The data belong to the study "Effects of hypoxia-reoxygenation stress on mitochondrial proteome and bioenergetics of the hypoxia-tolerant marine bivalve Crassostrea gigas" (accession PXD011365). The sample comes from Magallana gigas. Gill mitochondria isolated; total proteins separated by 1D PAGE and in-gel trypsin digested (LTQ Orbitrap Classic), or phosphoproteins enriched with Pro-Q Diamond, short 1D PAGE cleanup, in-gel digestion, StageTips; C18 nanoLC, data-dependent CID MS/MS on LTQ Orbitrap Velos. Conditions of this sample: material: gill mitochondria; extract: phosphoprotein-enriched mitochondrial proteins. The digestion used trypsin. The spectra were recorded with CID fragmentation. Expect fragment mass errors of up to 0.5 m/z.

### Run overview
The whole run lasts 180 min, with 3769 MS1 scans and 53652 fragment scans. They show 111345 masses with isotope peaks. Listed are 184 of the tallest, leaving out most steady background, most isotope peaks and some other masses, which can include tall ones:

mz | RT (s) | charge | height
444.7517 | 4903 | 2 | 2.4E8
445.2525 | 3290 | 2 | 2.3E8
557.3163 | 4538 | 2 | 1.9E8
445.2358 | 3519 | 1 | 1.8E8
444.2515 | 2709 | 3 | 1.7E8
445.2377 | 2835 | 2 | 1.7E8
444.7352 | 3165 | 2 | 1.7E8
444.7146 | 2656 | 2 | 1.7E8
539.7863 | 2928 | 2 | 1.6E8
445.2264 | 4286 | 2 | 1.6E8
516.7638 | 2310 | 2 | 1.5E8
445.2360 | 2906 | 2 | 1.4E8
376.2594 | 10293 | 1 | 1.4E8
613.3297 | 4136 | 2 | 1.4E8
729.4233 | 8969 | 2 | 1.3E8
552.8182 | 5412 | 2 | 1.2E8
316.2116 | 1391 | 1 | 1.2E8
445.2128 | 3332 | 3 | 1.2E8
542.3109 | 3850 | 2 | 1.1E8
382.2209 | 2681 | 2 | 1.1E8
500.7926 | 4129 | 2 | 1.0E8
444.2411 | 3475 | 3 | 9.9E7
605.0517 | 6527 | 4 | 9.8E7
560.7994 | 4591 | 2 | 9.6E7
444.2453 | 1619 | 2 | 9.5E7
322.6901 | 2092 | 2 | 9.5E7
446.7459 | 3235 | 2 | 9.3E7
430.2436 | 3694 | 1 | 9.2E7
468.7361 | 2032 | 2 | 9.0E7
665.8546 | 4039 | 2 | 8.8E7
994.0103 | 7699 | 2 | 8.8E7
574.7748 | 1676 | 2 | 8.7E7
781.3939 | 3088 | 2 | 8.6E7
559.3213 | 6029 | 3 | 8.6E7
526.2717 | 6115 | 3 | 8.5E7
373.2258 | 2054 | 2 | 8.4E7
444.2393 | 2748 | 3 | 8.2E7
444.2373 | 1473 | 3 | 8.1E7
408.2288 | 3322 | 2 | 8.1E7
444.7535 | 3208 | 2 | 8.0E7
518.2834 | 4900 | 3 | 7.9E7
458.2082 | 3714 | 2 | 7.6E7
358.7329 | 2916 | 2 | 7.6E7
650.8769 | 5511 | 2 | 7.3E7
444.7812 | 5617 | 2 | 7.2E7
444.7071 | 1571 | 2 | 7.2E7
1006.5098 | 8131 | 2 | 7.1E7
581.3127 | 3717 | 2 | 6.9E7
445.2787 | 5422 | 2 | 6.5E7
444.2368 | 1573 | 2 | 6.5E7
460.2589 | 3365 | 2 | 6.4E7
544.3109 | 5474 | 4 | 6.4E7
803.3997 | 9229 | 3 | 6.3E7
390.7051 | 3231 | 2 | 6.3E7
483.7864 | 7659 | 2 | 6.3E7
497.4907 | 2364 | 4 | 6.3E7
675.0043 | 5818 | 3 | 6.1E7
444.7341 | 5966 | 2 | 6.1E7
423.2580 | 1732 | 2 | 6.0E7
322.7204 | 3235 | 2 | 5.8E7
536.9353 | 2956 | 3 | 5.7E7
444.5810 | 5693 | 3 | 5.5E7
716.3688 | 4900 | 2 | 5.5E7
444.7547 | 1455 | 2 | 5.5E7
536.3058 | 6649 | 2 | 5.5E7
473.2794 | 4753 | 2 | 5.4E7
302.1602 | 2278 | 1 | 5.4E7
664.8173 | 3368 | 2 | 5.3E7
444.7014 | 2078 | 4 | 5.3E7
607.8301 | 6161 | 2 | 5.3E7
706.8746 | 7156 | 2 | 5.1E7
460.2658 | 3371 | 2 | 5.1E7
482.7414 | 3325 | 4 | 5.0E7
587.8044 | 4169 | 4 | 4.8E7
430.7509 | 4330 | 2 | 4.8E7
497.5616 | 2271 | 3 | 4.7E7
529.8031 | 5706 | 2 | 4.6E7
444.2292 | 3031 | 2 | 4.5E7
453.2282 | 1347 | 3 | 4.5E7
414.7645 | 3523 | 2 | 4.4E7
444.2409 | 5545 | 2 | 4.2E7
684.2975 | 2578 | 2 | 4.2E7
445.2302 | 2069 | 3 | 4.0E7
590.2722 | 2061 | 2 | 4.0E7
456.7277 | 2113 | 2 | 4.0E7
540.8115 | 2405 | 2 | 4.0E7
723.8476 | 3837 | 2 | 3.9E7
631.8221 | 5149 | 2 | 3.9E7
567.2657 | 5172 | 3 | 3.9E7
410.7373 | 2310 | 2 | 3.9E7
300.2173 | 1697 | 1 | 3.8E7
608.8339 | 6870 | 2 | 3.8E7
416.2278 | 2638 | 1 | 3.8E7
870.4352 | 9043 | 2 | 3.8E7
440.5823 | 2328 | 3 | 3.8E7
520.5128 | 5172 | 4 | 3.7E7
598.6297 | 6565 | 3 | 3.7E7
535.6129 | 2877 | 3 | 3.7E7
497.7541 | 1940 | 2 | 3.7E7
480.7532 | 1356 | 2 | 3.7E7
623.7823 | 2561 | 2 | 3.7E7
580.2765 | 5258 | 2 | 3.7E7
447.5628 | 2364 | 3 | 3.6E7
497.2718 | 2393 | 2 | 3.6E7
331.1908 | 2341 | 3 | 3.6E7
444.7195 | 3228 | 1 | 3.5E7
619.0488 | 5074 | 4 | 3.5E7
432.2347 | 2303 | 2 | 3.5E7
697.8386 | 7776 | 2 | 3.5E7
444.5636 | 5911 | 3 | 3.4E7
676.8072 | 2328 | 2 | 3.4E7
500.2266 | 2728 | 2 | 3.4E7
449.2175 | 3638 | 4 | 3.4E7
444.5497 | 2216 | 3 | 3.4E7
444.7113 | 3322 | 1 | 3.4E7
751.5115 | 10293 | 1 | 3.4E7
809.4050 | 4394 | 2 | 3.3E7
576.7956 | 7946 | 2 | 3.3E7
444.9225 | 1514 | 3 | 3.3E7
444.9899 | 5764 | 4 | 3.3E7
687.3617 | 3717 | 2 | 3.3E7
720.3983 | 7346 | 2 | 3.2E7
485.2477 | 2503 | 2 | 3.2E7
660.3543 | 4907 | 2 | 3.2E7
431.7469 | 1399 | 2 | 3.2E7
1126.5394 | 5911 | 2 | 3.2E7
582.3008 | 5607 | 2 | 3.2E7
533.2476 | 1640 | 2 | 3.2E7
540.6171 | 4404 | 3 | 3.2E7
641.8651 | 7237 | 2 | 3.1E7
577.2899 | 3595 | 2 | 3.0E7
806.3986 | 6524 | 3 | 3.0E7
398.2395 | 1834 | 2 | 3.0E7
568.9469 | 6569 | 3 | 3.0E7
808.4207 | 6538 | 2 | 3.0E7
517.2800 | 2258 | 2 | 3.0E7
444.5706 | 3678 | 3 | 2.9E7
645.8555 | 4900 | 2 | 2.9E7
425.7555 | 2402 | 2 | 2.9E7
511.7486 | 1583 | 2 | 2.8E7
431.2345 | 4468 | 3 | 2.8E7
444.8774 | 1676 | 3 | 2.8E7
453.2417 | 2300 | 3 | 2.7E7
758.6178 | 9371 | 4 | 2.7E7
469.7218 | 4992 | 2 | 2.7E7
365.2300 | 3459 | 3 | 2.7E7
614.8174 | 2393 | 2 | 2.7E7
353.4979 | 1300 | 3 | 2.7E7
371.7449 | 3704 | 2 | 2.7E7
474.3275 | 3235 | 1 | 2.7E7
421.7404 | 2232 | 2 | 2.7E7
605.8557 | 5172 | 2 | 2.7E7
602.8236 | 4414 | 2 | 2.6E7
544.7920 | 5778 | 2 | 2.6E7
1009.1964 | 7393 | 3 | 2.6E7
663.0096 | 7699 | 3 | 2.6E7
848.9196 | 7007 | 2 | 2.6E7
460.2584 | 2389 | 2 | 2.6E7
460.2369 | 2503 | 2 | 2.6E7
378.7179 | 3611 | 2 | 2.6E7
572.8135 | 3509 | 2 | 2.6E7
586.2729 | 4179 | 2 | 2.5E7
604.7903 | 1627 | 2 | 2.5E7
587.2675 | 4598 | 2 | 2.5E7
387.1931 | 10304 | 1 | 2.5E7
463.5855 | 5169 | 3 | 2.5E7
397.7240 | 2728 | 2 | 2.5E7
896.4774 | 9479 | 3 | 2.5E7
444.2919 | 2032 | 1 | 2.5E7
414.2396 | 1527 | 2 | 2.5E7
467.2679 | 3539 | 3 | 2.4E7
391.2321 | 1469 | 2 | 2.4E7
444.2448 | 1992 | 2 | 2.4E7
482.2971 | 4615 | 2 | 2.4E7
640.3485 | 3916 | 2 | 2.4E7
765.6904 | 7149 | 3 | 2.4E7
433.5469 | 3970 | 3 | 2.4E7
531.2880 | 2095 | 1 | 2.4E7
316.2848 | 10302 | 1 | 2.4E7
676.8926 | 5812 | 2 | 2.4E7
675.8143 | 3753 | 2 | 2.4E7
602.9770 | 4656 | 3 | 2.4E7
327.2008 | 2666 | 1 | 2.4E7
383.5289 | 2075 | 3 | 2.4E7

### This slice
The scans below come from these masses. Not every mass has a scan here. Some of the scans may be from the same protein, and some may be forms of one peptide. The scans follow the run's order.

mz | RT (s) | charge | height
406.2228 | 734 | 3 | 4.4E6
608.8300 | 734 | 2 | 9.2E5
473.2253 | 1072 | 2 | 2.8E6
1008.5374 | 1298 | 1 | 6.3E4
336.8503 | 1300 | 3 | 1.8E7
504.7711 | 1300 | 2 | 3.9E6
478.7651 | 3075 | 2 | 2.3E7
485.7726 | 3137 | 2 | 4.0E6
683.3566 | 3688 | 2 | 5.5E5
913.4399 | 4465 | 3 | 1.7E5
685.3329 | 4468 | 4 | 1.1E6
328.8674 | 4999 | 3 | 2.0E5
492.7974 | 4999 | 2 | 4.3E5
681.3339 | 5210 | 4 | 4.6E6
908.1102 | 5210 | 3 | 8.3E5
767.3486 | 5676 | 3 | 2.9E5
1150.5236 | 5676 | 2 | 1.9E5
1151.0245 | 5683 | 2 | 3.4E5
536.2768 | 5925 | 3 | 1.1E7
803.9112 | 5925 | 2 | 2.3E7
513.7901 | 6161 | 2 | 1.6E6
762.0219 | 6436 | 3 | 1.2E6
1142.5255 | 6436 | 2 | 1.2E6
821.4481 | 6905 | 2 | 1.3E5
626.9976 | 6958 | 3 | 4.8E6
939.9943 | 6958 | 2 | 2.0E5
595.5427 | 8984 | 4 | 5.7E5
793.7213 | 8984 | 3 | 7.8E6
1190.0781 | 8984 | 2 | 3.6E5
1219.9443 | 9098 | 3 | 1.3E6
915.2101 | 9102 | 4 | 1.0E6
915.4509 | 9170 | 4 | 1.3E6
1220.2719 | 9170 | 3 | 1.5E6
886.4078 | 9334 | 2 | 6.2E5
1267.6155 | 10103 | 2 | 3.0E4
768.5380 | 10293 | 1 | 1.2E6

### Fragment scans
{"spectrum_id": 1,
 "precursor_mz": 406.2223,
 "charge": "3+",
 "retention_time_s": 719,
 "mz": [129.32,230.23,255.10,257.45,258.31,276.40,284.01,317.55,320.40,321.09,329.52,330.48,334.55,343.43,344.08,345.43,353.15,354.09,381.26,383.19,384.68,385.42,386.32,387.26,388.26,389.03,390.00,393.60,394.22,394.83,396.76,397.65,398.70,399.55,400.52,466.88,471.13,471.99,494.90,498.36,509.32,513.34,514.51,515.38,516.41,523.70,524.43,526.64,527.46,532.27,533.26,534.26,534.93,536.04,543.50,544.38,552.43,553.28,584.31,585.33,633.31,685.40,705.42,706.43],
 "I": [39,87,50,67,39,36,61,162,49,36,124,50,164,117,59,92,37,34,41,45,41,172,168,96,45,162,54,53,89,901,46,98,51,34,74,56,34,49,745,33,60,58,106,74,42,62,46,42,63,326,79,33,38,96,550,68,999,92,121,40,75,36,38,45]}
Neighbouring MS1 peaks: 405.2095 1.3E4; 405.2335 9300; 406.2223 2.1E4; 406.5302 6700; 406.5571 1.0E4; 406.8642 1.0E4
Peptide matches:
  LGKVDATEQQK: 0.99
Protein: Protein disulfide-isomerase (A0A8W8IB15, Magallana gigas)
Peak annotations: 532.27 -> y4, 633.31 -> y5, 317.55 -> y5++, 552.43 -> y10++, 513.34 -> b5, 584.31 -> b6, 685.40 -> b7, 343.43 -> b7++, 536.04 -> b10++, 543.50 -> y10-H2O++, 533.26 -> y4 iso1, 585.33 -> b6 iso1

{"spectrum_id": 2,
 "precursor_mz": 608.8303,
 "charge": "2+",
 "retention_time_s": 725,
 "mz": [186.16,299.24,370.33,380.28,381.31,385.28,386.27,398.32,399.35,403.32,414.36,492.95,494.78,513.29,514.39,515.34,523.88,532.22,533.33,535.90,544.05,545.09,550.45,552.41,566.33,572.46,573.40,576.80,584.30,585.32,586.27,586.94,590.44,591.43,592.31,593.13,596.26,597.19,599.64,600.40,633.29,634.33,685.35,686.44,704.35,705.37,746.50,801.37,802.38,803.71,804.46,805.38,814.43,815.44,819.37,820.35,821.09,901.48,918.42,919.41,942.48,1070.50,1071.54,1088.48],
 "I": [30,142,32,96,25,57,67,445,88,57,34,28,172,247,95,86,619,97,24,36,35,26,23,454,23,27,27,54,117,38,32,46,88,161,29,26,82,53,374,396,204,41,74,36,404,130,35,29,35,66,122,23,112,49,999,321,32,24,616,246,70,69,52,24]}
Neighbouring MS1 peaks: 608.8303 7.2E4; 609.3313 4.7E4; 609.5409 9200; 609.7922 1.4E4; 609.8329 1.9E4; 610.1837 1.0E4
Same neutral mass as scan 1, at another charge and at about the same time. The peaks in common include that scan's b5, b6, b7, y4, y5 and y10++.
Peptide matches:
  LGKVDATEQQK: 0.99
Protein: Protein disulfide-isomerase (A0A8W8IB15, Magallana gigas)
Peak annotations: 403.32 -> y3, 532.22 -> y4, 633.29 -> y5, 704.35 -> y6, 819.37 -> y7, 918.42 -> y8, 523.88 -> y9++, 552.41 -> y10++, 299.24 -> b3, 398.32 -> b4, 513.29 -> b5, 584.30 -> b6, 685.35 -> b7, 814.43 -> b8, 942.48 -> b9, 1070.50 -> b10, 385.28 -> y3-H2O, 386.27 -> y3-NH3, 801.37 -> y7-H2O, 802.38 -> y7-NH3, 901.48 -> y8-NH3, 380.28 -> b4-H2O, 566.33 -> b6-H2O, 370.33 -> a4, 599.64 -> precursor-H2O++, 399.35 -> b4 iso1, 514.39 -> b5 iso1, 533.33 -> y4 iso1, 585.32 -> b6 iso1, 634.33 -> y5 iso1, 686.44 -> b7 iso1, 705.37 -> y6 iso1, 815.44 -> b8 iso1, 820.35 -> y7 iso1, 919.41 -> y8 iso1, 1071.54 -> b10 iso1

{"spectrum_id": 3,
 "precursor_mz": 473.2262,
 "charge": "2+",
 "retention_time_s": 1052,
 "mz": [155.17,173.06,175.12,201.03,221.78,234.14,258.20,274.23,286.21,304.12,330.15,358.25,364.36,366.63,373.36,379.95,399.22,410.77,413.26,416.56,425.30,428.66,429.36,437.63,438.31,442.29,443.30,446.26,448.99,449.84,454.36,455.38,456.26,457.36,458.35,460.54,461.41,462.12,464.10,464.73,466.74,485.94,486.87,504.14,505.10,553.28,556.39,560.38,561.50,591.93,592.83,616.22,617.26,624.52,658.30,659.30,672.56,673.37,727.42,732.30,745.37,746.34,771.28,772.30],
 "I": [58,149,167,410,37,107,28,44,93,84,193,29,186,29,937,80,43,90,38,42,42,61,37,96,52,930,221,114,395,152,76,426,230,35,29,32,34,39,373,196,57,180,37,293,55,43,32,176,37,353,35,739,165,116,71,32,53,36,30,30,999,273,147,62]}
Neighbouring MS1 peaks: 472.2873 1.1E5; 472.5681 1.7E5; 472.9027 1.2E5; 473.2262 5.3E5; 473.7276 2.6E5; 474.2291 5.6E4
Peptide matches:
  AEEC(pam)PAVR: 0.90
Protein: Protein disulfide-isomerase (A0A8W8IB15, Magallana gigas)
Peak annotations: 175.12 -> y1, 274.23 -> y2, 442.29 -> y4, 616.22 -> y5, 745.37 -> y6, 373.36 -> y6++, 437.63 -> y7++, 201.03 -> b2, 330.15 -> b3, 504.14 -> b4, 771.28 -> b7, 425.30 -> y4-NH3, 727.42 -> y6-H2O, 364.36 -> y6-H2O++, 173.06 -> a2, 464.10 -> precursor-H2O++, 443.30 -> y4 iso1, 505.10 -> b4 iso1, 617.26 -> y5 iso1, 746.34 -> y6 iso1, 772.30 -> b7 iso1

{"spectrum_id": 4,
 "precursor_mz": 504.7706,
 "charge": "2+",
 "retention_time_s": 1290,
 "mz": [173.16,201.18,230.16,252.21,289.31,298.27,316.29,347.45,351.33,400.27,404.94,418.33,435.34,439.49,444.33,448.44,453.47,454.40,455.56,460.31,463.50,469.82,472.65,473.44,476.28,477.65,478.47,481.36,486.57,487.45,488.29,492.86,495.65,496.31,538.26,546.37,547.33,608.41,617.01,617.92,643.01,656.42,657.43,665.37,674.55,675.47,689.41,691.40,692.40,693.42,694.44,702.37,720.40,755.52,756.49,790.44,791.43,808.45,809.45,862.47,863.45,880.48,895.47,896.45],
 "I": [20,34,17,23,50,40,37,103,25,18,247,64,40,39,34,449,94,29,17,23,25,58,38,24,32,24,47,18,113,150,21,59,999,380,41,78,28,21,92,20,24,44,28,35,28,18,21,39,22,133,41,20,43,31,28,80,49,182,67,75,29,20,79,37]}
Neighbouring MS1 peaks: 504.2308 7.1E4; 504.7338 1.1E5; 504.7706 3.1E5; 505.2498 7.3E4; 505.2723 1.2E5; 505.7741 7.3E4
Peptide matches:
  LSDFKEAAK: 0.99
Protein: Protein disulfide-isomerase (A0A8W8IB15, Magallana gigas)
Peak annotations: 289.31 -> y3, 418.33 -> y4, 546.37 -> y5, 693.42 -> y6, 347.45 -> y6++, 808.45 -> y7, 404.94 -> y7++, 895.47 -> y8, 448.44 -> y8++, 316.29 -> b3, 720.40 -> b6, 862.47 -> b8, 400.27 -> y4-H2O, 790.44 -> y7-H2O, 298.27 -> b3-H2O, 702.37 -> b6-H2O, 173.16 -> a2, 495.65 -> precursor-H2O++, 547.33 -> y5 iso1, 694.44 -> y6 iso1, 809.45 -> y7 iso1, 863.45 -> b8 iso1, 896.45 -> y8 iso1

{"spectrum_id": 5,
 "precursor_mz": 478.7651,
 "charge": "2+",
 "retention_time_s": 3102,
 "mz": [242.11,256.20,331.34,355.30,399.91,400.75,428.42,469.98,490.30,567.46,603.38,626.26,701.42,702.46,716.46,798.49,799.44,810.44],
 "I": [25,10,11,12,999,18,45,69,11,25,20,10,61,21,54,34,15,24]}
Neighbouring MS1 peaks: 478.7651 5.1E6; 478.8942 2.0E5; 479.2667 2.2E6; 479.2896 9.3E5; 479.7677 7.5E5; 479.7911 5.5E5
Peptide matches:
  TGPPC(cam)IALK: 0.99
Protein: Protein disulfide-isomerase (A0A8W8IB15, Magallana gigas)
Peak annotations: 331.34 -> y3, 701.42 -> y6, 798.49 -> y7, 399.91 -> y7++, 428.42 -> y8++, 256.20 -> b3, 810.44 -> b8, 242.11 -> y2-H2O, 469.98 -> precursor-H2O++, 702.46 -> y6 iso1, 799.44 -> y7 iso1

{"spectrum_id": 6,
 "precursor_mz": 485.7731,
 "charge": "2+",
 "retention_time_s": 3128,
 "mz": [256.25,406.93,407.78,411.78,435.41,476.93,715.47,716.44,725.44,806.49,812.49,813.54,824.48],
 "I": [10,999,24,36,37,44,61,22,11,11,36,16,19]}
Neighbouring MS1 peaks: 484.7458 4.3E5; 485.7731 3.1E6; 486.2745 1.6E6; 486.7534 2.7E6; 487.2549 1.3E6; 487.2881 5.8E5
Against scan 5, this peptide measures about 14.02 Da heavier. Recurring here: that scan's b3. Moved by the same mass, divided by the ion's charge: that scan's b8 to 824.48, y6 to 715.47, y7 to 812.49, y7++ to 406.93, y8++ to 435.41.
Peptide matches:
  TGPPC(pam)IALK: 0.70
  other: 0.30
Protein: Protein disulfide-isomerase (A0A8W8IB15, Magallana gigas), if the peptide is right
Peak annotations: 715.47 -> y6, 812.49 -> y7, 406.93 -> y7++, 435.41 -> y8++, 256.25 -> b3, 824.48 -> b8, 806.49 -> b8-H2O, 476.93 -> precursor-H2O++, 716.44 -> y6 iso1, 813.54 -> y7 iso1

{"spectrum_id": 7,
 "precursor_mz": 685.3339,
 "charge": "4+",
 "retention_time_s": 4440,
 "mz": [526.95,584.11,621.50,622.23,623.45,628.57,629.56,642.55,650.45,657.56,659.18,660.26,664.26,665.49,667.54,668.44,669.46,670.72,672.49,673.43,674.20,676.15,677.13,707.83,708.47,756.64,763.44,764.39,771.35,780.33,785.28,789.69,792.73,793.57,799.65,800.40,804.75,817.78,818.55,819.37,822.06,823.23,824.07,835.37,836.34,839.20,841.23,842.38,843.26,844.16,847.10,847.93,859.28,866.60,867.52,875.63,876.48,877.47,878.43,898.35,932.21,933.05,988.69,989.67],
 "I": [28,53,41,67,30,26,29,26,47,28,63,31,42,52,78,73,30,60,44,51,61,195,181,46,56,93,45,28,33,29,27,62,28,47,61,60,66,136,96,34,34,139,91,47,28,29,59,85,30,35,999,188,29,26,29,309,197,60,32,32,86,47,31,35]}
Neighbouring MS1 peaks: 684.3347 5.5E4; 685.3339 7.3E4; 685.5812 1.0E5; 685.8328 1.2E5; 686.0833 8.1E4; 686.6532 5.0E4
Peptide matches:
  AEAAEYQIIDGYDENNM(ox)PIKRPGK: 0.90
Protein: Cytochrome c1, heme protein, mitochondrial (CGI_10007734, K1QDZ5, Magallana gigas)
Peak annotations: 817.78 -> y14++, 875.63 -> y15++, 932.21 -> y16++, 756.64 -> y19+++, 823.23 -> y21+++, 847.10 -> y22+++

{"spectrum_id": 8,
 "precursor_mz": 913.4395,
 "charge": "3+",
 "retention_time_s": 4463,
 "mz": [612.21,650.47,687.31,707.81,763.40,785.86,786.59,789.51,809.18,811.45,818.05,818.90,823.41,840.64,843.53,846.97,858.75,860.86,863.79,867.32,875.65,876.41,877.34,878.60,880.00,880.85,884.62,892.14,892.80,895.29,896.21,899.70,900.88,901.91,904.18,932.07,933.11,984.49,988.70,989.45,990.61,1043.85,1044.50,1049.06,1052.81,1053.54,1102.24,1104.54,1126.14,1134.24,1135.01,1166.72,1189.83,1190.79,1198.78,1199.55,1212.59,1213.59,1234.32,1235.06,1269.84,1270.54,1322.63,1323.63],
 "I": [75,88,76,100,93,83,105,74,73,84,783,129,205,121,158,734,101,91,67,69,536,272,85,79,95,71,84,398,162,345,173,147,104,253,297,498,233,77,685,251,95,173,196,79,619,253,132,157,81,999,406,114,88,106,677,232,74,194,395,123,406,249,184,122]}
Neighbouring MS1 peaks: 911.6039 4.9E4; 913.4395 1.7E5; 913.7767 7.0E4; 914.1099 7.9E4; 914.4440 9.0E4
The same neutral mass as scan 7, at another charge and at about the same time. Shared peaks include scan 7's y14++, y15++, y16++, y21+++ and y22+++.
Peptide matches:
  AEAAEYQIIDGYDENNM(ox)PIKRPGK: 0.98
Protein: Cytochrome c1, heme protein, mitochondrial (CGI_10007734, K1QDZ5, Magallana gigas)
Peak annotations: 650.47 -> y11++, 707.81 -> y12++, 789.51 -> y13++, 818.05 -> y14++, 875.65 -> y15++, 932.07 -> y16++, 988.70 -> y17++, 1052.81 -> y18++, 1134.24 -> y19++, 1198.78 -> y20++, 1234.32 -> y21++, 823.41 -> y21+++, 1269.84 -> y22++, 846.97 -> y22+++, 763.40 -> b7, 1104.54 -> b10

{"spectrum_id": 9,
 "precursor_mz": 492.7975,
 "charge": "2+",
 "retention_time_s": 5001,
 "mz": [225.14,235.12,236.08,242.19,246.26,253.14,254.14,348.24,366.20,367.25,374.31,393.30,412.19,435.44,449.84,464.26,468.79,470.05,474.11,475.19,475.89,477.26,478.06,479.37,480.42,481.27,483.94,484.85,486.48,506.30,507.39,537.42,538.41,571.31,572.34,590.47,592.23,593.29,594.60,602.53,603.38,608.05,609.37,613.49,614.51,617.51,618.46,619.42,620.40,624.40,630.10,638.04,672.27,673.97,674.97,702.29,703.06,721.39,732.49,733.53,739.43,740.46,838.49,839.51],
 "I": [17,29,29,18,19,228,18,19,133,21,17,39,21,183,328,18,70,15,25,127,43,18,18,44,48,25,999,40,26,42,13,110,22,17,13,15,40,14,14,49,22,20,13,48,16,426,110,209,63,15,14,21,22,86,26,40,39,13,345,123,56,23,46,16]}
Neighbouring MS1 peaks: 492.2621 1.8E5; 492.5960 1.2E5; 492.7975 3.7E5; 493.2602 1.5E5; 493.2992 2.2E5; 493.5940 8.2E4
Peptide matches:
  N(deam)HILLFVK: 0.99
Protein: Protein disulfide-isomerase (A0A8W8IB15, Magallana gigas)
Peak annotations: 393.30 -> y3, 506.30 -> y4, 619.42 -> y5, 732.49 -> y6, 435.44 -> y7++, 253.14 -> b2, 366.20 -> b3, 479.37 -> b4, 592.23 -> b5, 739.43 -> b6, 838.49 -> b7, 235.12 -> b2-H2O, 483.94 -> precursor-H2O++, 367.25 -> b3 iso1, 507.39 -> y4 iso1, 593.29 -> b5 iso1, 620.40 -> y5 iso1, 733.53 -> y6 iso1, 740.46 -> b6 iso1, 839.51 -> b7 iso1

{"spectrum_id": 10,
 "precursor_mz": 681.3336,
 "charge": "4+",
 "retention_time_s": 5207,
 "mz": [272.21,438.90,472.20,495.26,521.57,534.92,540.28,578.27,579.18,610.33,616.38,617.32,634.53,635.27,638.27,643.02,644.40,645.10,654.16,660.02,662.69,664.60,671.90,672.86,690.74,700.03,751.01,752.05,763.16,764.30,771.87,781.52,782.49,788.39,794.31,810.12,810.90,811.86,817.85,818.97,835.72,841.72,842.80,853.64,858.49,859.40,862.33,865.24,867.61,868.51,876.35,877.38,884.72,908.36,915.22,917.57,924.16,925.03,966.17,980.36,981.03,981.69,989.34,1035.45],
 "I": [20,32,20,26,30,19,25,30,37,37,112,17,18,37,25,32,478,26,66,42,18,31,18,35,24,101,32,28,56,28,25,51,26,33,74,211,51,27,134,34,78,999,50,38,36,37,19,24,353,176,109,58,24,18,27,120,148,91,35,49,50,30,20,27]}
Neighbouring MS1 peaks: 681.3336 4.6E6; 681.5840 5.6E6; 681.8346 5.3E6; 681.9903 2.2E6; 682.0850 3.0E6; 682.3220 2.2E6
Relative to scan 8, this peptide measures about 15.99 Da lighter. Moved by the same mass, divided by the ion's charge: that scan's y12++ to 700.03, y13++ to 781.52, y14++ to 810.12, y15++ to 867.61, y16++ to 924.16.
Peptide matches:
  AEAAEYQIIDGYDENNMPIKRPGK: 0.99
Protein: Cytochrome c1, heme protein, mitochondrial (CGI_10007734, K1QDZ5, Magallana gigas)
Peak annotations: 700.03 -> y12++, 781.52 -> y13++, 810.12 -> y14++, 867.61 -> y15++, 924.16 -> y16++, 616.38 -> y16+++, 817.85 -> y21+++, 272.21 -> b3, 472.20 -> b5, 635.27 -> b6, 876.35 -> b8, 841.72 -> b15++ or y22+++, 877.38 -> b8 iso1

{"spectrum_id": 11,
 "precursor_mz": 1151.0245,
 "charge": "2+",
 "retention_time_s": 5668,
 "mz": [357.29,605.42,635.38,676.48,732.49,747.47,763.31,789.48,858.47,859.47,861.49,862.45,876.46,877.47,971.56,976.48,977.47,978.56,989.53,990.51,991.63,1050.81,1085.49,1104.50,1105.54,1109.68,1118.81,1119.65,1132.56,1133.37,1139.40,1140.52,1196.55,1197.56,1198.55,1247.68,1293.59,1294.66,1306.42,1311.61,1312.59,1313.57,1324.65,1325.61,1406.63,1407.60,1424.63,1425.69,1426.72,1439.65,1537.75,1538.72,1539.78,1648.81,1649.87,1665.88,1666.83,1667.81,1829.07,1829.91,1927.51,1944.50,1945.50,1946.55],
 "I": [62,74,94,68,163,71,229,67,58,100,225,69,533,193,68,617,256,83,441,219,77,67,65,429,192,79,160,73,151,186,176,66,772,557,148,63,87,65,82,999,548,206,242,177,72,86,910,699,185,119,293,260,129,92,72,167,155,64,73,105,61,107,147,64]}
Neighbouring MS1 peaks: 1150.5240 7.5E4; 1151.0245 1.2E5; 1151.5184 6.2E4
Peptide matches:
  AEAAEYQIIDGYDENNM(ox)PIK with an M+1 precursor: 0.99
Protein: Cytochrome c1, heme protein, mitochondrial (CGI_10007734, K1QDZ5, Magallana gigas)
Peak annotations: 357.29 -> y3, 732.49 -> y6, 861.49 -> y7, 976.48 -> y8, 1139.40 -> y9, 1196.55 -> y10, 1311.61 -> y11, 1424.63 -> y12, 1537.75 -> y13, 1665.88 -> y14, 1829.07 -> y15, 1050.81 -> y18++, 635.38 -> b6, 763.31 -> b7, 876.46 -> b8, 989.53 -> b9, 1104.50 -> b10, 1324.65 -> b12, 1439.65 -> b13, 1293.59 -> y11-H2O, 1406.63 -> y12-H2O, 1407.60 -> y12-NH3, 1648.81 -> y14-NH3, 858.47 -> b8-H2O, 859.47 -> b8-NH3, 971.56 -> b9-H2O, 862.45 -> y7 iso1, 877.47 -> b8 iso1, 977.47 -> y8 iso1, 990.51 -> b9 iso1, 1105.54 -> b10 iso1, 1140.52 -> y9 iso1, 1197.56 -> y10 iso1, 1312.59 -> y11 iso1, 1325.61 -> b12 iso1, 1425.69 -> y12 iso1, 1538.72 -> y13 iso1, 1649.87 -> y14-NH3 iso1, 1666.83 -> y14 iso1

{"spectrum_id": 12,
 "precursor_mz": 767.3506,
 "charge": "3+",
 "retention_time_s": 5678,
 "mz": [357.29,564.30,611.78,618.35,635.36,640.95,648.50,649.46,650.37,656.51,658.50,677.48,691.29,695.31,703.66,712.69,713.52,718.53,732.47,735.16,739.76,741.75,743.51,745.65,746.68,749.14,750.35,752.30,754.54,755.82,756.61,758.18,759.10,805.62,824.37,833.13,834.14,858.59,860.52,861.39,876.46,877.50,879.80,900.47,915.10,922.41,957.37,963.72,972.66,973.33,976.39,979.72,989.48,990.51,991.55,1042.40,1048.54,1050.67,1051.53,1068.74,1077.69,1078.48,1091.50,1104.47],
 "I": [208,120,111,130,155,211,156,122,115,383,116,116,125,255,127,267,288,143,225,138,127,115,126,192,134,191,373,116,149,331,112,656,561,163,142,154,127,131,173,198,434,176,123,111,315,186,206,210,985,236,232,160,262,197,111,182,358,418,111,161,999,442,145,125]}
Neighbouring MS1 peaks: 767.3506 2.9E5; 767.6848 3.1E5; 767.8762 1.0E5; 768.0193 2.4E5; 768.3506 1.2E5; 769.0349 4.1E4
Compared with scan 8, the neutral mass is about 438.27 Da lighter. Recurring here: scan 8's b10. Moved by the same mass, divided by the ion's charge: that scan's y15++ to 656.51 (y11++ here), y19++ to 915.10 (y15++ here), y20++ to 979.72 (y16++ here), y22++ to 1050.67 (y18++ here).
Peptide matches:
  AEAAEYQIIDGYDENNM(ox)PIK: 0.99
Protein: Cytochrome c1, heme protein, mitochondrial (CGI_10007734, K1QDZ5, Magallana gigas)
Peak annotations: 357.29 -> y3, 618.35 -> y5, 732.47 -> y6, 861.39 -> y7, 976.39 -> y8, 656.51 -> y11++, 915.10 -> y15++, 979.72 -> y16++, 1050.67 -> y18++, 635.36 -> b6, 876.46 -> b8, 989.48 -> b9, 1104.47 -> b10, 972.66 -> b17++, 1077.69 -> b19++, 877.50 -> b8 iso1, 990.51 -> b9 iso1

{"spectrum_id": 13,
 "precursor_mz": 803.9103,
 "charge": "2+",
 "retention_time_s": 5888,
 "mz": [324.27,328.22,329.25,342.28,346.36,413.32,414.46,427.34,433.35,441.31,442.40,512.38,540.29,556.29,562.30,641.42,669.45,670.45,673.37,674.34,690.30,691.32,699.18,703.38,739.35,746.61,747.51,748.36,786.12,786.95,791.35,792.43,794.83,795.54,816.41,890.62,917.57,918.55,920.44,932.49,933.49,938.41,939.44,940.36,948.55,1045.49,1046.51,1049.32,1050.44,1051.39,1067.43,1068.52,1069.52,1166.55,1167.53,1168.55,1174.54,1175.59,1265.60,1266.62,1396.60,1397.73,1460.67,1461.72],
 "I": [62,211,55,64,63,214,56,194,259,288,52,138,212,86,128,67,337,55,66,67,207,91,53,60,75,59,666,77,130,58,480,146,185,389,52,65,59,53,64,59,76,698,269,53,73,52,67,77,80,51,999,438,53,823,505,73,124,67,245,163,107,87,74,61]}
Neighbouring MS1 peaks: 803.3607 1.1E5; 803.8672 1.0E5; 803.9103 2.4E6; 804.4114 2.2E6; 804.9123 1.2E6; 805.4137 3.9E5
Peptide matches:
  LPMVVEFTQESAQK: 0.99
Protein: Protein disulfide-isomerase (A0A8W8IB15, Magallana gigas)
Peak annotations: 433.35 -> y4, 562.30 -> y5, 690.30 -> y6, 791.35 -> y7, 938.41 -> y8, 1067.43 -> y9, 1166.55 -> y10, 1265.60 -> y11, 1396.60 -> y12, 747.51 -> y13++, 342.28 -> b3, 441.31 -> b4, 540.29 -> b5, 669.45 -> b6, 816.41 -> b7, 917.57 -> b8, 1045.49 -> b9, 1174.54 -> b10, 1460.67 -> b13, 328.22 -> y3-H2O, 673.37 -> y6-NH3, 920.44 -> y8-H2O, 1050.44 -> y9-NH3, 324.27 -> b3-H2O, 413.32 -> a4, 512.38 -> a5, 641.42 -> a6, 794.83 -> precursor-H2O++, 442.40 -> b4 iso1, 670.45 -> b6 iso1, 691.32 -> y6 iso1, 792.43 -> y7 iso1, 939.44 -> y8 iso1, 1051.39 -> y9-NH3 iso1, 1068.52 -> y9 iso1, 1167.53 -> y10 iso1, 1175.59 -> b10 iso1, 1266.62 -> y11 iso1, 1397.73 -> y12 iso1, 1461.72 -> b13 iso1

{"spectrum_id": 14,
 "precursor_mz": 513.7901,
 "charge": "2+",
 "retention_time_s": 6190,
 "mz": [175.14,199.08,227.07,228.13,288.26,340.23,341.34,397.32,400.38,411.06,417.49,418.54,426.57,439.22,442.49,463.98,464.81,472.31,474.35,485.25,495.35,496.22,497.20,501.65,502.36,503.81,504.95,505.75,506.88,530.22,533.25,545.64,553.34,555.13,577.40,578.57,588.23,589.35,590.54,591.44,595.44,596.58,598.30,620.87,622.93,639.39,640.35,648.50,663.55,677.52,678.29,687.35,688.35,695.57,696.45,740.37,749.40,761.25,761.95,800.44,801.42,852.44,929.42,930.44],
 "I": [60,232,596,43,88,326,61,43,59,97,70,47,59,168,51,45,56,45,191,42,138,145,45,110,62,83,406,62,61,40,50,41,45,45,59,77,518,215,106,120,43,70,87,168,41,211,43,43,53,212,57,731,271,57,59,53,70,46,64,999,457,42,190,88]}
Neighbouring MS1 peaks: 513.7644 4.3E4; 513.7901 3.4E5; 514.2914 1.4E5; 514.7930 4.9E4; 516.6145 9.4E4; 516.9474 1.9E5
Peptide matches:
  PEIVNWLR: 0.99
Protein: Protein disulfide-isomerase (A0A8W8IB15, Magallana gigas)
Peak annotations: 175.14 -> y1, 288.26 -> y2, 474.35 -> y3, 588.23 -> y4, 687.35 -> y5, 800.44 -> y6, 929.42 -> y7, 227.07 -> b2, 340.23 -> b3, 439.22 -> b4, 553.34 -> b5, 852.44 -> b7, 199.08 -> a2, 504.95 -> precursor-H2O++, 589.35 -> y4 iso1, 688.35 -> y5 iso1, 801.42 -> y6 iso1, 930.44 -> y7 iso1

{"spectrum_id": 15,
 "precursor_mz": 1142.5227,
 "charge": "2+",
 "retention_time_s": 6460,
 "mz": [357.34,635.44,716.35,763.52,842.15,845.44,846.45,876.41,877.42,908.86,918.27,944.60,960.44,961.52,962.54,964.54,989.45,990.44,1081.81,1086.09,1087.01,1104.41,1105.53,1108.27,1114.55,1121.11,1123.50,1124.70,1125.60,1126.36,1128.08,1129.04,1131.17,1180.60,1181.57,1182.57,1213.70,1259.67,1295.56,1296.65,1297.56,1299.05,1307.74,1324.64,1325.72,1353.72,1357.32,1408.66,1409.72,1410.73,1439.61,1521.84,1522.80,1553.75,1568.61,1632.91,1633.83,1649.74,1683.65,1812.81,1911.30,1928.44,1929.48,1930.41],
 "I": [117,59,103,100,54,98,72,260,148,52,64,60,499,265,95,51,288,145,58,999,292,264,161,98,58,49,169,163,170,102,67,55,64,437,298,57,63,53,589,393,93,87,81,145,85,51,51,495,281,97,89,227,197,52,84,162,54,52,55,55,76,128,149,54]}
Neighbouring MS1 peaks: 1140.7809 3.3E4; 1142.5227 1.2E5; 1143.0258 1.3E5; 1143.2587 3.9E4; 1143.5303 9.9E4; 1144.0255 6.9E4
Relative to scan 12, this peptide measures about 16.00 Da lighter. The peaks in common include scan 12's b6, b8, b9, b10 and y3. Moved by the same mass: that scan's y6 to 716.35, y7 to 845.44, y8 to 960.44.
Peptide matches:
  AEAAEYQIIDGYDENNMPIK: 0.99
Protein: Cytochrome c1, heme protein, mitochondrial (CGI_10007734, K1QDZ5, Magallana gigas)
Peak annotations: 357.34 -> y3, 716.35 -> y6, 845.44 -> y7, 960.44 -> y8, 1123.50 -> y9, 1180.60 -> y10, 1295.56 -> y11, 1408.66 -> y12, 1521.84 -> y13, 1649.74 -> y14, 1812.81 -> y15, 635.44 -> b6, 763.52 -> b7, 876.41 -> b8, 989.45 -> b9, 1104.41 -> b10, 1324.64 -> b12, 1439.61 -> b13, 1568.61 -> b14, 877.42 -> b8 iso1, 990.44 -> b9 iso1, 1181.57 -> y10 iso1, 1296.65 -> y11 iso1, 1325.72 -> b12 iso1, 1409.72 -> y12 iso1, 1522.80 -> y13 iso1

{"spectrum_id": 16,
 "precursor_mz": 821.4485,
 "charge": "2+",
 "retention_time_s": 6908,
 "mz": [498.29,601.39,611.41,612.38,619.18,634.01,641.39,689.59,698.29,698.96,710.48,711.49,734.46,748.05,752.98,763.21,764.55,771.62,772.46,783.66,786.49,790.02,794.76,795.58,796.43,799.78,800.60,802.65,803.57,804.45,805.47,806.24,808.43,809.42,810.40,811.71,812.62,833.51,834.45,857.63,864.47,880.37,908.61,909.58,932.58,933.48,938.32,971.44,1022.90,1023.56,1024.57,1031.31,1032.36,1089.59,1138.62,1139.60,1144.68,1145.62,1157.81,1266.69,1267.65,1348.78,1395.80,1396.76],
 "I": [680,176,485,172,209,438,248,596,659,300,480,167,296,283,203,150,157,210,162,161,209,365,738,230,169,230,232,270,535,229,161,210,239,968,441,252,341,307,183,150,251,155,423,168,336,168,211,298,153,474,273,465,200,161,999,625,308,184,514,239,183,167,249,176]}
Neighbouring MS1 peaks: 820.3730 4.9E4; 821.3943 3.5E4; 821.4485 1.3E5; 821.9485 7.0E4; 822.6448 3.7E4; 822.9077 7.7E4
Peptide matches:
  FVEKDDVVVIGFFK: 0.99
Protein: Protein disulfide-isomerase (A0A8W8IB15, Magallana gigas)
Peak annotations: 498.29 -> y4, 611.41 -> y5, 710.48 -> y6, 809.42 -> y7, 908.61 -> y8, 1023.56 -> y9, 1138.62 -> y10, 1266.69 -> y11, 634.01 -> y11++, 1395.80 -> y12, 748.05 -> y13++, 734.46 -> b6, 833.51 -> b7, 932.58 -> b8, 1144.68 -> b10, 1348.78 -> b12, 601.39 -> b5-H2O, 812.62 -> precursor-H2O++, 612.38 -> y5 iso1, 711.49 -> y6 iso1, 810.40 -> y7 iso1, 834.45 -> b7 iso1, 909.58 -> y8 iso1, 933.48 -> b8 iso1, 1024.57 -> y9 iso1, 1139.60 -> y10 iso1, 1145.62 -> b10 iso1, 1267.65 -> y11 iso1, 1396.76 -> y12 iso1

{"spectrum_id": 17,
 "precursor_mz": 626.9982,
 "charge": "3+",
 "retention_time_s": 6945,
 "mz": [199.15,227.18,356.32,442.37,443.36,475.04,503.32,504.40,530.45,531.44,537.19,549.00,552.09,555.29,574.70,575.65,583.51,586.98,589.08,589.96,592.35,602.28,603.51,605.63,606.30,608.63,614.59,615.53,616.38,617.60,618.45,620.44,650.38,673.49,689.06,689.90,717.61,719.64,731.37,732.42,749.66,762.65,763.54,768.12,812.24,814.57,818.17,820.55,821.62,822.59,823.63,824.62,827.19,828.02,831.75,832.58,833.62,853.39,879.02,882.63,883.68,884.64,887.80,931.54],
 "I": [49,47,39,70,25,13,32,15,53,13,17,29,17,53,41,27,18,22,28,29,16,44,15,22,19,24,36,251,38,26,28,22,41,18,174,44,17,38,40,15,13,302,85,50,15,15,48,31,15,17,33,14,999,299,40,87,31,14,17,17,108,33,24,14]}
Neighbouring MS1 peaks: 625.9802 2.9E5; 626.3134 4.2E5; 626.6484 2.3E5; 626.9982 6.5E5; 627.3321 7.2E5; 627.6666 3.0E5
Peptide matches:
  ILEFFGLKAEEC(cam)PAVR: 0.99
Protein: Protein disulfide-isomerase (A0A8W8IB15, Magallana gigas)
Peak annotations: 442.37 -> y4, 602.28 -> y5, 731.37 -> y6, 530.45 -> y9++, 586.98 -> y10++, 615.53 -> y11++, 689.06 -> y12++, 762.65 -> y13++, 827.19 -> y14++, 883.68 -> y15++, 227.18 -> b2, 356.32 -> b3, 503.32 -> b4, 650.38 -> b5, 820.55 -> b7, 768.12 -> b13++, 199.15 -> a2, 443.36 -> y4 iso1, 732.42 -> y6 iso1, 821.62 -> b7 iso1

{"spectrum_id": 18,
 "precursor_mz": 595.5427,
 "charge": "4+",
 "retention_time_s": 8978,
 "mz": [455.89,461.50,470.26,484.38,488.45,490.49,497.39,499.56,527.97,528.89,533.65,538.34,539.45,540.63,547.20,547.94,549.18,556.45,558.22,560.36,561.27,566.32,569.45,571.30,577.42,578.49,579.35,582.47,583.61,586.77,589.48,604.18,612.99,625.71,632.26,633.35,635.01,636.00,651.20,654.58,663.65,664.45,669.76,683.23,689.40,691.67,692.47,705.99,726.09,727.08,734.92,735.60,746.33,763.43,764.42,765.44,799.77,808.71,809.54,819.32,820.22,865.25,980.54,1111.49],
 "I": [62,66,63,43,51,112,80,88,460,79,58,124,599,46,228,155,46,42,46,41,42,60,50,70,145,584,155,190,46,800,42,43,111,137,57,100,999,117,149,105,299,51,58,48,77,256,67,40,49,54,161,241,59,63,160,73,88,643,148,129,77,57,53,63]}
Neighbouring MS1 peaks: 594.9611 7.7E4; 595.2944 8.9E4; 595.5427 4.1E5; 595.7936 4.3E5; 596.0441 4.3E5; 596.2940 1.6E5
Peptide matches:
  EGGEDYIFSLLTGYHEPPAGVK: 0.90
Protein: Cytochrome c1, heme protein, mitochondrial (CGI_10007734, K1QDZ5, Magallana gigas)
Peak annotations: 527.97 -> y10++, 578.49 -> y11++, 635.01 -> y12++, 734.92 -> y14++, 808.71 -> y15++, 539.45 -> y15+++, 651.20 -> b6, 1111.49 -> b10, 612.99 -> b11++, 663.65 -> b12++, 633.35 -> b6-H2O, 746.33 -> b7-H2O, 654.58 -> b12-H2O++, 499.56 -> y9++ or b9++, 691.67 -> y13++ or b13++, 764.42 -> b7 or b14-H2O++

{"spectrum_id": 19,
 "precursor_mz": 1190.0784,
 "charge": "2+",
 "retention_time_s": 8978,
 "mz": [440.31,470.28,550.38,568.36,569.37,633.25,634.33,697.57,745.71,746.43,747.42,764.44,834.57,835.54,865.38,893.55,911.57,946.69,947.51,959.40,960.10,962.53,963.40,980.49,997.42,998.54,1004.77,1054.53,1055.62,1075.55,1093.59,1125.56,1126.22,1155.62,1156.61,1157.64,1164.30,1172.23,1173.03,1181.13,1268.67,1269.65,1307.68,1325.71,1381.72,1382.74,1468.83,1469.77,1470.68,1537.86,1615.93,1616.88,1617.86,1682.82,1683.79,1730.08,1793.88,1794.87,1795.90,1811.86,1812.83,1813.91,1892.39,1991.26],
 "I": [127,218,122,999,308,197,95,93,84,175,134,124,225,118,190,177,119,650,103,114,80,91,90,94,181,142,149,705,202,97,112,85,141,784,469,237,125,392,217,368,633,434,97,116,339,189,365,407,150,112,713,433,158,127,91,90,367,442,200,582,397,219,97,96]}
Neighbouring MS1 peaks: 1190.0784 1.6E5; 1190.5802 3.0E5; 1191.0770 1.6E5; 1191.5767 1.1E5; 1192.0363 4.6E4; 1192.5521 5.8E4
Peptide matches:
  EGGEDYIFSLLTGYHEPPAGVK: 0.99
Protein: Cytochrome c1, heme protein, mitochondrial (CGI_10007734, K1QDZ5, Magallana gigas)
Peak annotations: 568.36 -> y6, 697.57 -> y7, 834.57 -> y8, 997.42 -> y9, 1054.53 -> y10, 1155.62 -> y11, 1268.67 -> y12, 1381.72 -> y13, 1468.83 -> y14, 1615.93 -> y15, 946.69 -> y17++, 1125.56 -> y21++, 764.44 -> b7, 911.57 -> b8, 1325.71 -> b12, 1682.82 -> b15, 1811.86 -> b16, 550.38 -> y6-H2O, 470.28 -> b5-H2O, 633.25 -> b6-H2O, 746.43 -> b7-H2O, 893.55 -> b8-H2O, 1093.59 -> b10-H2O, 1307.68 -> b12-H2O, 1793.88 -> b16-H2O, 980.49 -> y9-NH3 or b9-H2O, 1181.13 -> precursor-H2O++, 569.37 -> y6 iso1, 634.33 -> b6-H2O iso1, 835.54 -> y8 iso1, 1055.62 -> y10 iso1, 1156.61 -> y11 iso1, 1269.65 -> y12 iso1, 1469.77 -> y14 iso1, 1616.88 -> y15 iso1, 1683.79 -> b15 iso1, 1794.87 -> b16-H2O iso1, 1812.83 -> b16 iso1

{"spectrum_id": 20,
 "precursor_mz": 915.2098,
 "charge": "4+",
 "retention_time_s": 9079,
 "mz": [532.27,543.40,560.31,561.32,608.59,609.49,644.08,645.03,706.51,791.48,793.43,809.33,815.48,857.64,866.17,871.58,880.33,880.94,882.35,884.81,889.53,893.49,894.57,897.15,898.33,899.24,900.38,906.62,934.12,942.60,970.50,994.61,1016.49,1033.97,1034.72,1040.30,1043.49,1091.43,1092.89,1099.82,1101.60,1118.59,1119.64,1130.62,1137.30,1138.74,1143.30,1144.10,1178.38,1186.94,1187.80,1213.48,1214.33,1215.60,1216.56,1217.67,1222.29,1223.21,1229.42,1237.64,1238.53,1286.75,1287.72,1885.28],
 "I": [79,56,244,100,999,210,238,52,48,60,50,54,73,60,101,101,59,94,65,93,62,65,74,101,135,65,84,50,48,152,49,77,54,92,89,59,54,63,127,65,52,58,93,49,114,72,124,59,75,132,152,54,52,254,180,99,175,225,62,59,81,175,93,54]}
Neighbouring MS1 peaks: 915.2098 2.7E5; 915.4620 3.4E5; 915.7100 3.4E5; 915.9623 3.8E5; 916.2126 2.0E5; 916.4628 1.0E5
Peptide matches:
  LFDAIPSPYDNQIQAENANNGVAPPDLSYVVLGR: 0.90
Protein: Cytochrome c1, heme protein, mitochondrial (CGI_10007734, K1QDZ5, Magallana gigas)
Peak annotations: 543.40 -> y5, 706.51 -> y6, 793.43 -> y7, 906.62 -> y8, 1118.59 -> y10, 1215.60 -> y11, 608.59 -> y11++, 1286.75 -> y12, 644.08 -> y12++, 871.58 -> y17++, 1092.89 -> y21++, 560.31 -> b5, 1119.64 -> b10, 994.61 -> b18++, 1137.30 -> b21++, 1186.94 -> b22++, 1222.29 -> b23++, 889.53 -> y8-NH3, 561.32 -> b5 iso1, 1216.56 -> y11 iso1, 1287.72 -> y12 iso1

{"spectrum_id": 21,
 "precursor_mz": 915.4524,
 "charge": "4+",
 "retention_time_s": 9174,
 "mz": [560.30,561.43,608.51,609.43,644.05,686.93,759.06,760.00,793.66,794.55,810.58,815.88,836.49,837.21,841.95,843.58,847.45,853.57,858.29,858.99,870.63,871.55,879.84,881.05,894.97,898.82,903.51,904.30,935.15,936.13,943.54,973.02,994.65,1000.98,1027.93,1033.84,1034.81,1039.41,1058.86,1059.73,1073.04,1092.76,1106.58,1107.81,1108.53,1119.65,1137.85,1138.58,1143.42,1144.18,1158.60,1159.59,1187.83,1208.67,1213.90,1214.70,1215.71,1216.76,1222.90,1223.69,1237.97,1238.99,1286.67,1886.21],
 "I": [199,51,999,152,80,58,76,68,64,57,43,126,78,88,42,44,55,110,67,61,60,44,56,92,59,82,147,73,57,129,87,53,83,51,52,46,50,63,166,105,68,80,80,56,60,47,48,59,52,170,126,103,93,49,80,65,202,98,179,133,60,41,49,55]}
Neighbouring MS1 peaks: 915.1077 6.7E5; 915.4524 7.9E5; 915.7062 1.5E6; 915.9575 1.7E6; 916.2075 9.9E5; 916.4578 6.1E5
Relative to scan 20, the neutral mass is about 0.97 Da heavier. The peaks in common include scan 20's b5, b10, b18++, y11, y11++, y12 and y12++.
Peptide matches:
  LFDAIPSPYDNQIQAENANN(deam)GVAPPDLSYVVLGR: 0.60
  LFDAIPSPYDNQIQAENAN(deam)NGVAPPDLSYVVLGR: 0.10
  LFDAIPSPYDNQIQAEN(deam)ANNGVAPPDLSYVVLGR: 0.05
  other: 0.25
The doubt is over which residue is modified.
Protein: Cytochrome c1, heme protein, mitochondrial (CGI_10007734, K1QDZ5, Magallana gigas), if the peptide is right
Peak annotations, assuming the first: 1215.71 -> y11, 608.51 -> y11++, 1286.67 -> y12, 644.05 -> y12++, 836.49 -> y16++, 560.30 -> b5, 1119.65 -> b10, 994.65 -> b18++, 1222.90 -> b23++, 1213.90 -> y23++ or b23-H2O++, 561.43 -> b5 iso1, 1216.76 -> y11 iso1

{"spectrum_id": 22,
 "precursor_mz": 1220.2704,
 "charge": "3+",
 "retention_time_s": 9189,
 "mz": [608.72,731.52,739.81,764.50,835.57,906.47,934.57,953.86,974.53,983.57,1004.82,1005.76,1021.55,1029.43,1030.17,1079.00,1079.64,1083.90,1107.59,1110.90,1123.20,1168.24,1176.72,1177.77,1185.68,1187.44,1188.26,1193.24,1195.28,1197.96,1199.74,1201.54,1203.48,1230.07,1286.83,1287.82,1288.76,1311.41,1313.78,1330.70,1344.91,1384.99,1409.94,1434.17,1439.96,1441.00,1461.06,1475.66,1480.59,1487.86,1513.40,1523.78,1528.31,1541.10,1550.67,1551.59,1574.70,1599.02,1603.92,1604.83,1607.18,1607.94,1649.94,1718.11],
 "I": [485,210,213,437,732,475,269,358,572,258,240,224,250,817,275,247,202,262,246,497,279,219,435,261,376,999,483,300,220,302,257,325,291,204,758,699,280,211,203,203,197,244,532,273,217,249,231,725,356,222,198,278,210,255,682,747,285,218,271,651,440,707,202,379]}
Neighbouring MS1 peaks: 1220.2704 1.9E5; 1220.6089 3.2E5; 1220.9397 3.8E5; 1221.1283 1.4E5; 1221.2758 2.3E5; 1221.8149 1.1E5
Peptide matches:
  LFDAIPSPYDNQIQAENANN(deam)GVAPPDLSYVVLGR: 0.25
  LFDAIPSPYDN(deam)QIQAENANNGVAPPDLSYVVLGR: 0.20
  LFDAIPSPYDNQ(deam)IQAENANNGVAPPDLSYVVLGR: 0.10
  LFDAIPSPYDNQIQAEN(deam)ANNGVAPPDLSYVVLGR: 0.05
  other: 0.40
The doubt is over which residue is modified.
Protein: Cytochrome c1, heme protein, mitochondrial (CGI_10007734, K1QDZ5, Magallana gigas), if the peptide is right
Peak annotations, assuming the first: 906.47 -> y8, 1021.55 -> y9, 1286.83 -> y12, 1029.43 -> y20++, 1409.94 -> y26++, 1550.67 -> y29++, 1607.18 -> y30++, 1187.44 -> b22++, 1434.17 -> b27++, 1574.70 -> a14, 1287.82 -> y12 iso1

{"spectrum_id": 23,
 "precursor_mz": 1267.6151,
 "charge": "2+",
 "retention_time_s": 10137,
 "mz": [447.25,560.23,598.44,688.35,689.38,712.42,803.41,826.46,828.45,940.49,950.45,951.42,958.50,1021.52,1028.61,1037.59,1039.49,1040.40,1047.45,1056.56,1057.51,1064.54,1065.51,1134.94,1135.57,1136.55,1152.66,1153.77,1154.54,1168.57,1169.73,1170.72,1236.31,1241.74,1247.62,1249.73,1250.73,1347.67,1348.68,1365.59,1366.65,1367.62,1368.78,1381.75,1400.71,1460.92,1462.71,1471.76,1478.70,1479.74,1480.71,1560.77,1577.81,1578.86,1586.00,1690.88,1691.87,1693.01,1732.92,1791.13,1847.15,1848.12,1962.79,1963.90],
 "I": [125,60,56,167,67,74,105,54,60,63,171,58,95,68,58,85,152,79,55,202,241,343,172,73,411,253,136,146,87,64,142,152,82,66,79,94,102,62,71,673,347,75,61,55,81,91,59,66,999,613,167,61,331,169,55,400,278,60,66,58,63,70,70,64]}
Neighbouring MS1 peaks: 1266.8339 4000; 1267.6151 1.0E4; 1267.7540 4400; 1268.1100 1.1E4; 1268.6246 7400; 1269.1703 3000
Peptide matches:
  DISEENGVLVLTEANFDGAIADNK: 0.99
Protein: Protein disulfide-isomerase (A0A8W8IB15, Magallana gigas)
Peak annotations: 447.25 -> y4, 560.23 -> y5, 803.41 -> y8, 950.45 -> y9, 1064.54 -> y10, 1135.57 -> y11, 1365.59 -> y13, 1478.70 -> y14, 1577.81 -> y15, 1690.88 -> y16, 1153.77 -> y22++, 1056.56 -> b10, 1169.73 -> b11, 1047.45 -> y10-NH3, 1247.62 -> y12-NH3, 1347.67 -> y13-H2O, 1348.68 -> y13-NH3, 1560.77 -> y15-NH3, 826.46 -> b8-H2O, 940.49 -> b9-NH3, 1039.49 -> b10-NH3, 1152.66 -> b11-NH3, 1381.75 -> b13-H2O, 1028.61 -> a10, 688.35 -> b6 or y7, 951.42 -> y9 iso1, 1040.40 -> b10-NH3 iso1, 1065.51 -> y10 iso1, 1136.55 -> y11 iso1, 1366.65 -> y13 iso1, 1479.74 -> y14 iso1, 1578.86 -> y15 iso1, 1691.87 -> y16 iso1

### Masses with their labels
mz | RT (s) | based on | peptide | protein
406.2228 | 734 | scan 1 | LGKVDATEQQK | Protein disulfide-isomerase (A0A8W8IB15)
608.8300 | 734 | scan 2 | LGKVDATEQQK | Protein disulfide-isomerase (A0A8W8IB15)
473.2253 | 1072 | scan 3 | AEEC(pam)PAVR | Protein disulfide-isomerase (A0A8W8IB15)
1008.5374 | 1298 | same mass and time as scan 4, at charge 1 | LSDFKEAAK | Protein disulfide-isomerase (A0A8W8IB15)
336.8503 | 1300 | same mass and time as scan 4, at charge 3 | LSDFKEAAK | Protein disulfide-isomerase (A0A8W8IB15)
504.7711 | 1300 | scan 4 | LSDFKEAAK | Protein disulfide-isomerase (A0A8W8IB15)
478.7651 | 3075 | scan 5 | TGPPC(cam)IALK | Protein disulfide-isomerase (A0A8W8IB15)
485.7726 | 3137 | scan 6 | TGPPC(pam)IALK (uncertain) | Protein disulfide-isomerase (A0A8W8IB15), if the peptide is right
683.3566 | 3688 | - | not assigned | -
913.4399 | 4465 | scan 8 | AEAAEYQIIDGYDENNM(ox)PIKRPGK | Cytochrome c1, heme protein, mitochondrial (K1QDZ5)
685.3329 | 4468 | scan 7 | AEAAEYQIIDGYDENNM(ox)PIKRPGK | Cytochrome c1, heme protein, mitochondrial (K1QDZ5)
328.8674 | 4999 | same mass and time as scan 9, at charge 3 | N(deam)HILLFVK | Protein disulfide-isomerase (A0A8W8IB15)
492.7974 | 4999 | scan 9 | N(deam)HILLFVK | Protein disulfide-isomerase (A0A8W8IB15)
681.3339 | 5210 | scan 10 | AEAAEYQIIDGYDENNMPIKRPGK | Cytochrome c1, heme protein, mitochondrial (K1QDZ5)
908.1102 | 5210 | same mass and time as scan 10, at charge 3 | AEAAEYQIIDGYDENNMPIKRPGK | Cytochrome c1, heme protein, mitochondrial (K1QDZ5)
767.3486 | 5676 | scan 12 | AEAAEYQIIDGYDENNM(ox)PIK | Cytochrome c1, heme protein, mitochondrial (K1QDZ5)
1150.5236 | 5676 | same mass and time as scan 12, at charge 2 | AEAAEYQIIDGYDENNM(ox)PIK | Cytochrome c1, heme protein, mitochondrial (K1QDZ5)
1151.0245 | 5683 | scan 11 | AEAAEYQIIDGYDENNM(ox)PIK with an M+1 precursor | Cytochrome c1, heme protein, mitochondrial (K1QDZ5)
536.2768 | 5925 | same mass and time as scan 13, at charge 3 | LPMVVEFTQESAQK | Protein disulfide-isomerase (A0A8W8IB15)
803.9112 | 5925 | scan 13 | LPMVVEFTQESAQK | Protein disulfide-isomerase (A0A8W8IB15)
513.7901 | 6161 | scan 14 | PEIVNWLR | Protein disulfide-isomerase (A0A8W8IB15)
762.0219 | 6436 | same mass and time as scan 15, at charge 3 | AEAAEYQIIDGYDENNMPIK | Cytochrome c1, heme protein, mitochondrial (K1QDZ5)
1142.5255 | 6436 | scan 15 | AEAAEYQIIDGYDENNMPIK | Cytochrome c1, heme protein, mitochondrial (K1QDZ5)
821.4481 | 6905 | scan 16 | FVEKDDVVVIGFFK | Protein disulfide-isomerase (A0A8W8IB15)
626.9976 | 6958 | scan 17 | ILEFFGLKAEEC(cam)PAVR | Protein disulfide-isomerase (A0A8W8IB15)
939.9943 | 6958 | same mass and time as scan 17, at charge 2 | ILEFFGLKAEEC(cam)PAVR | Protein disulfide-isomerase (A0A8W8IB15)
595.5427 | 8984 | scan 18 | EGGEDYIFSLLTGYHEPPAGVK | Cytochrome c1, heme protein, mitochondrial (K1QDZ5)
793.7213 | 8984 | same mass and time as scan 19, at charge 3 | EGGEDYIFSLLTGYHEPPAGVK | Cytochrome c1, heme protein, mitochondrial (K1QDZ5)
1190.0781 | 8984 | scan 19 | EGGEDYIFSLLTGYHEPPAGVK | Cytochrome c1, heme protein, mitochondrial (K1QDZ5)
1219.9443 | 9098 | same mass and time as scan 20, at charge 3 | LFDAIPSPYDNQIQAENANNGVAPPDLSYVVLGR | Cytochrome c1, heme protein, mitochondrial (K1QDZ5)
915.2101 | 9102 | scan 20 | LFDAIPSPYDNQIQAENANNGVAPPDLSYVVLGR | Cytochrome c1, heme protein, mitochondrial (K1QDZ5)
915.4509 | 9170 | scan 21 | LFDAIPSPYDNQIQAENANN(deam)GVAPPDLSYVVLGR (uncertain) | Cytochrome c1, heme protein, mitochondrial (K1QDZ5), if the peptide is right
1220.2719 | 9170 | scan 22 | LFDAIPSPYDNQIQAENANN(deam)GVAPPDLSYVVLGR (only a guess) | Cytochrome c1, heme protein, mitochondrial (K1QDZ5), if the peptide is right
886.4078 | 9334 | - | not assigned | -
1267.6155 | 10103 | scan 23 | DISEENGVLVLTEANFDGAIADNK | Protein disulfide-isomerase (A0A8W8IB15)
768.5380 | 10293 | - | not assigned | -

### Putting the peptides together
- Scans 1, 2, 3, 4, 5, 9, 13, 14, 16, 17 and 23: 10 peptides of Protein disulfide-isomerase (A0A8W8IB15, Magallana gigas). These scans cover residues 17-40, 77-87, 118-125, 128-136, 144-157, 229-242, 250-257, 267-275 and 296-311 of its 495 residues. Scan 6 may belong here too.
- Scans 7, 8, 10, 11, 12, 15, 18, 19 and 20: 4 peptides of Cytochrome c1, heme protein, mitochondrial (CGI_10007734, K1QDZ5, Magallana gigas). These scans cover residues 148-227 of its 346 residues. Scans 21 and 22 may belong here too.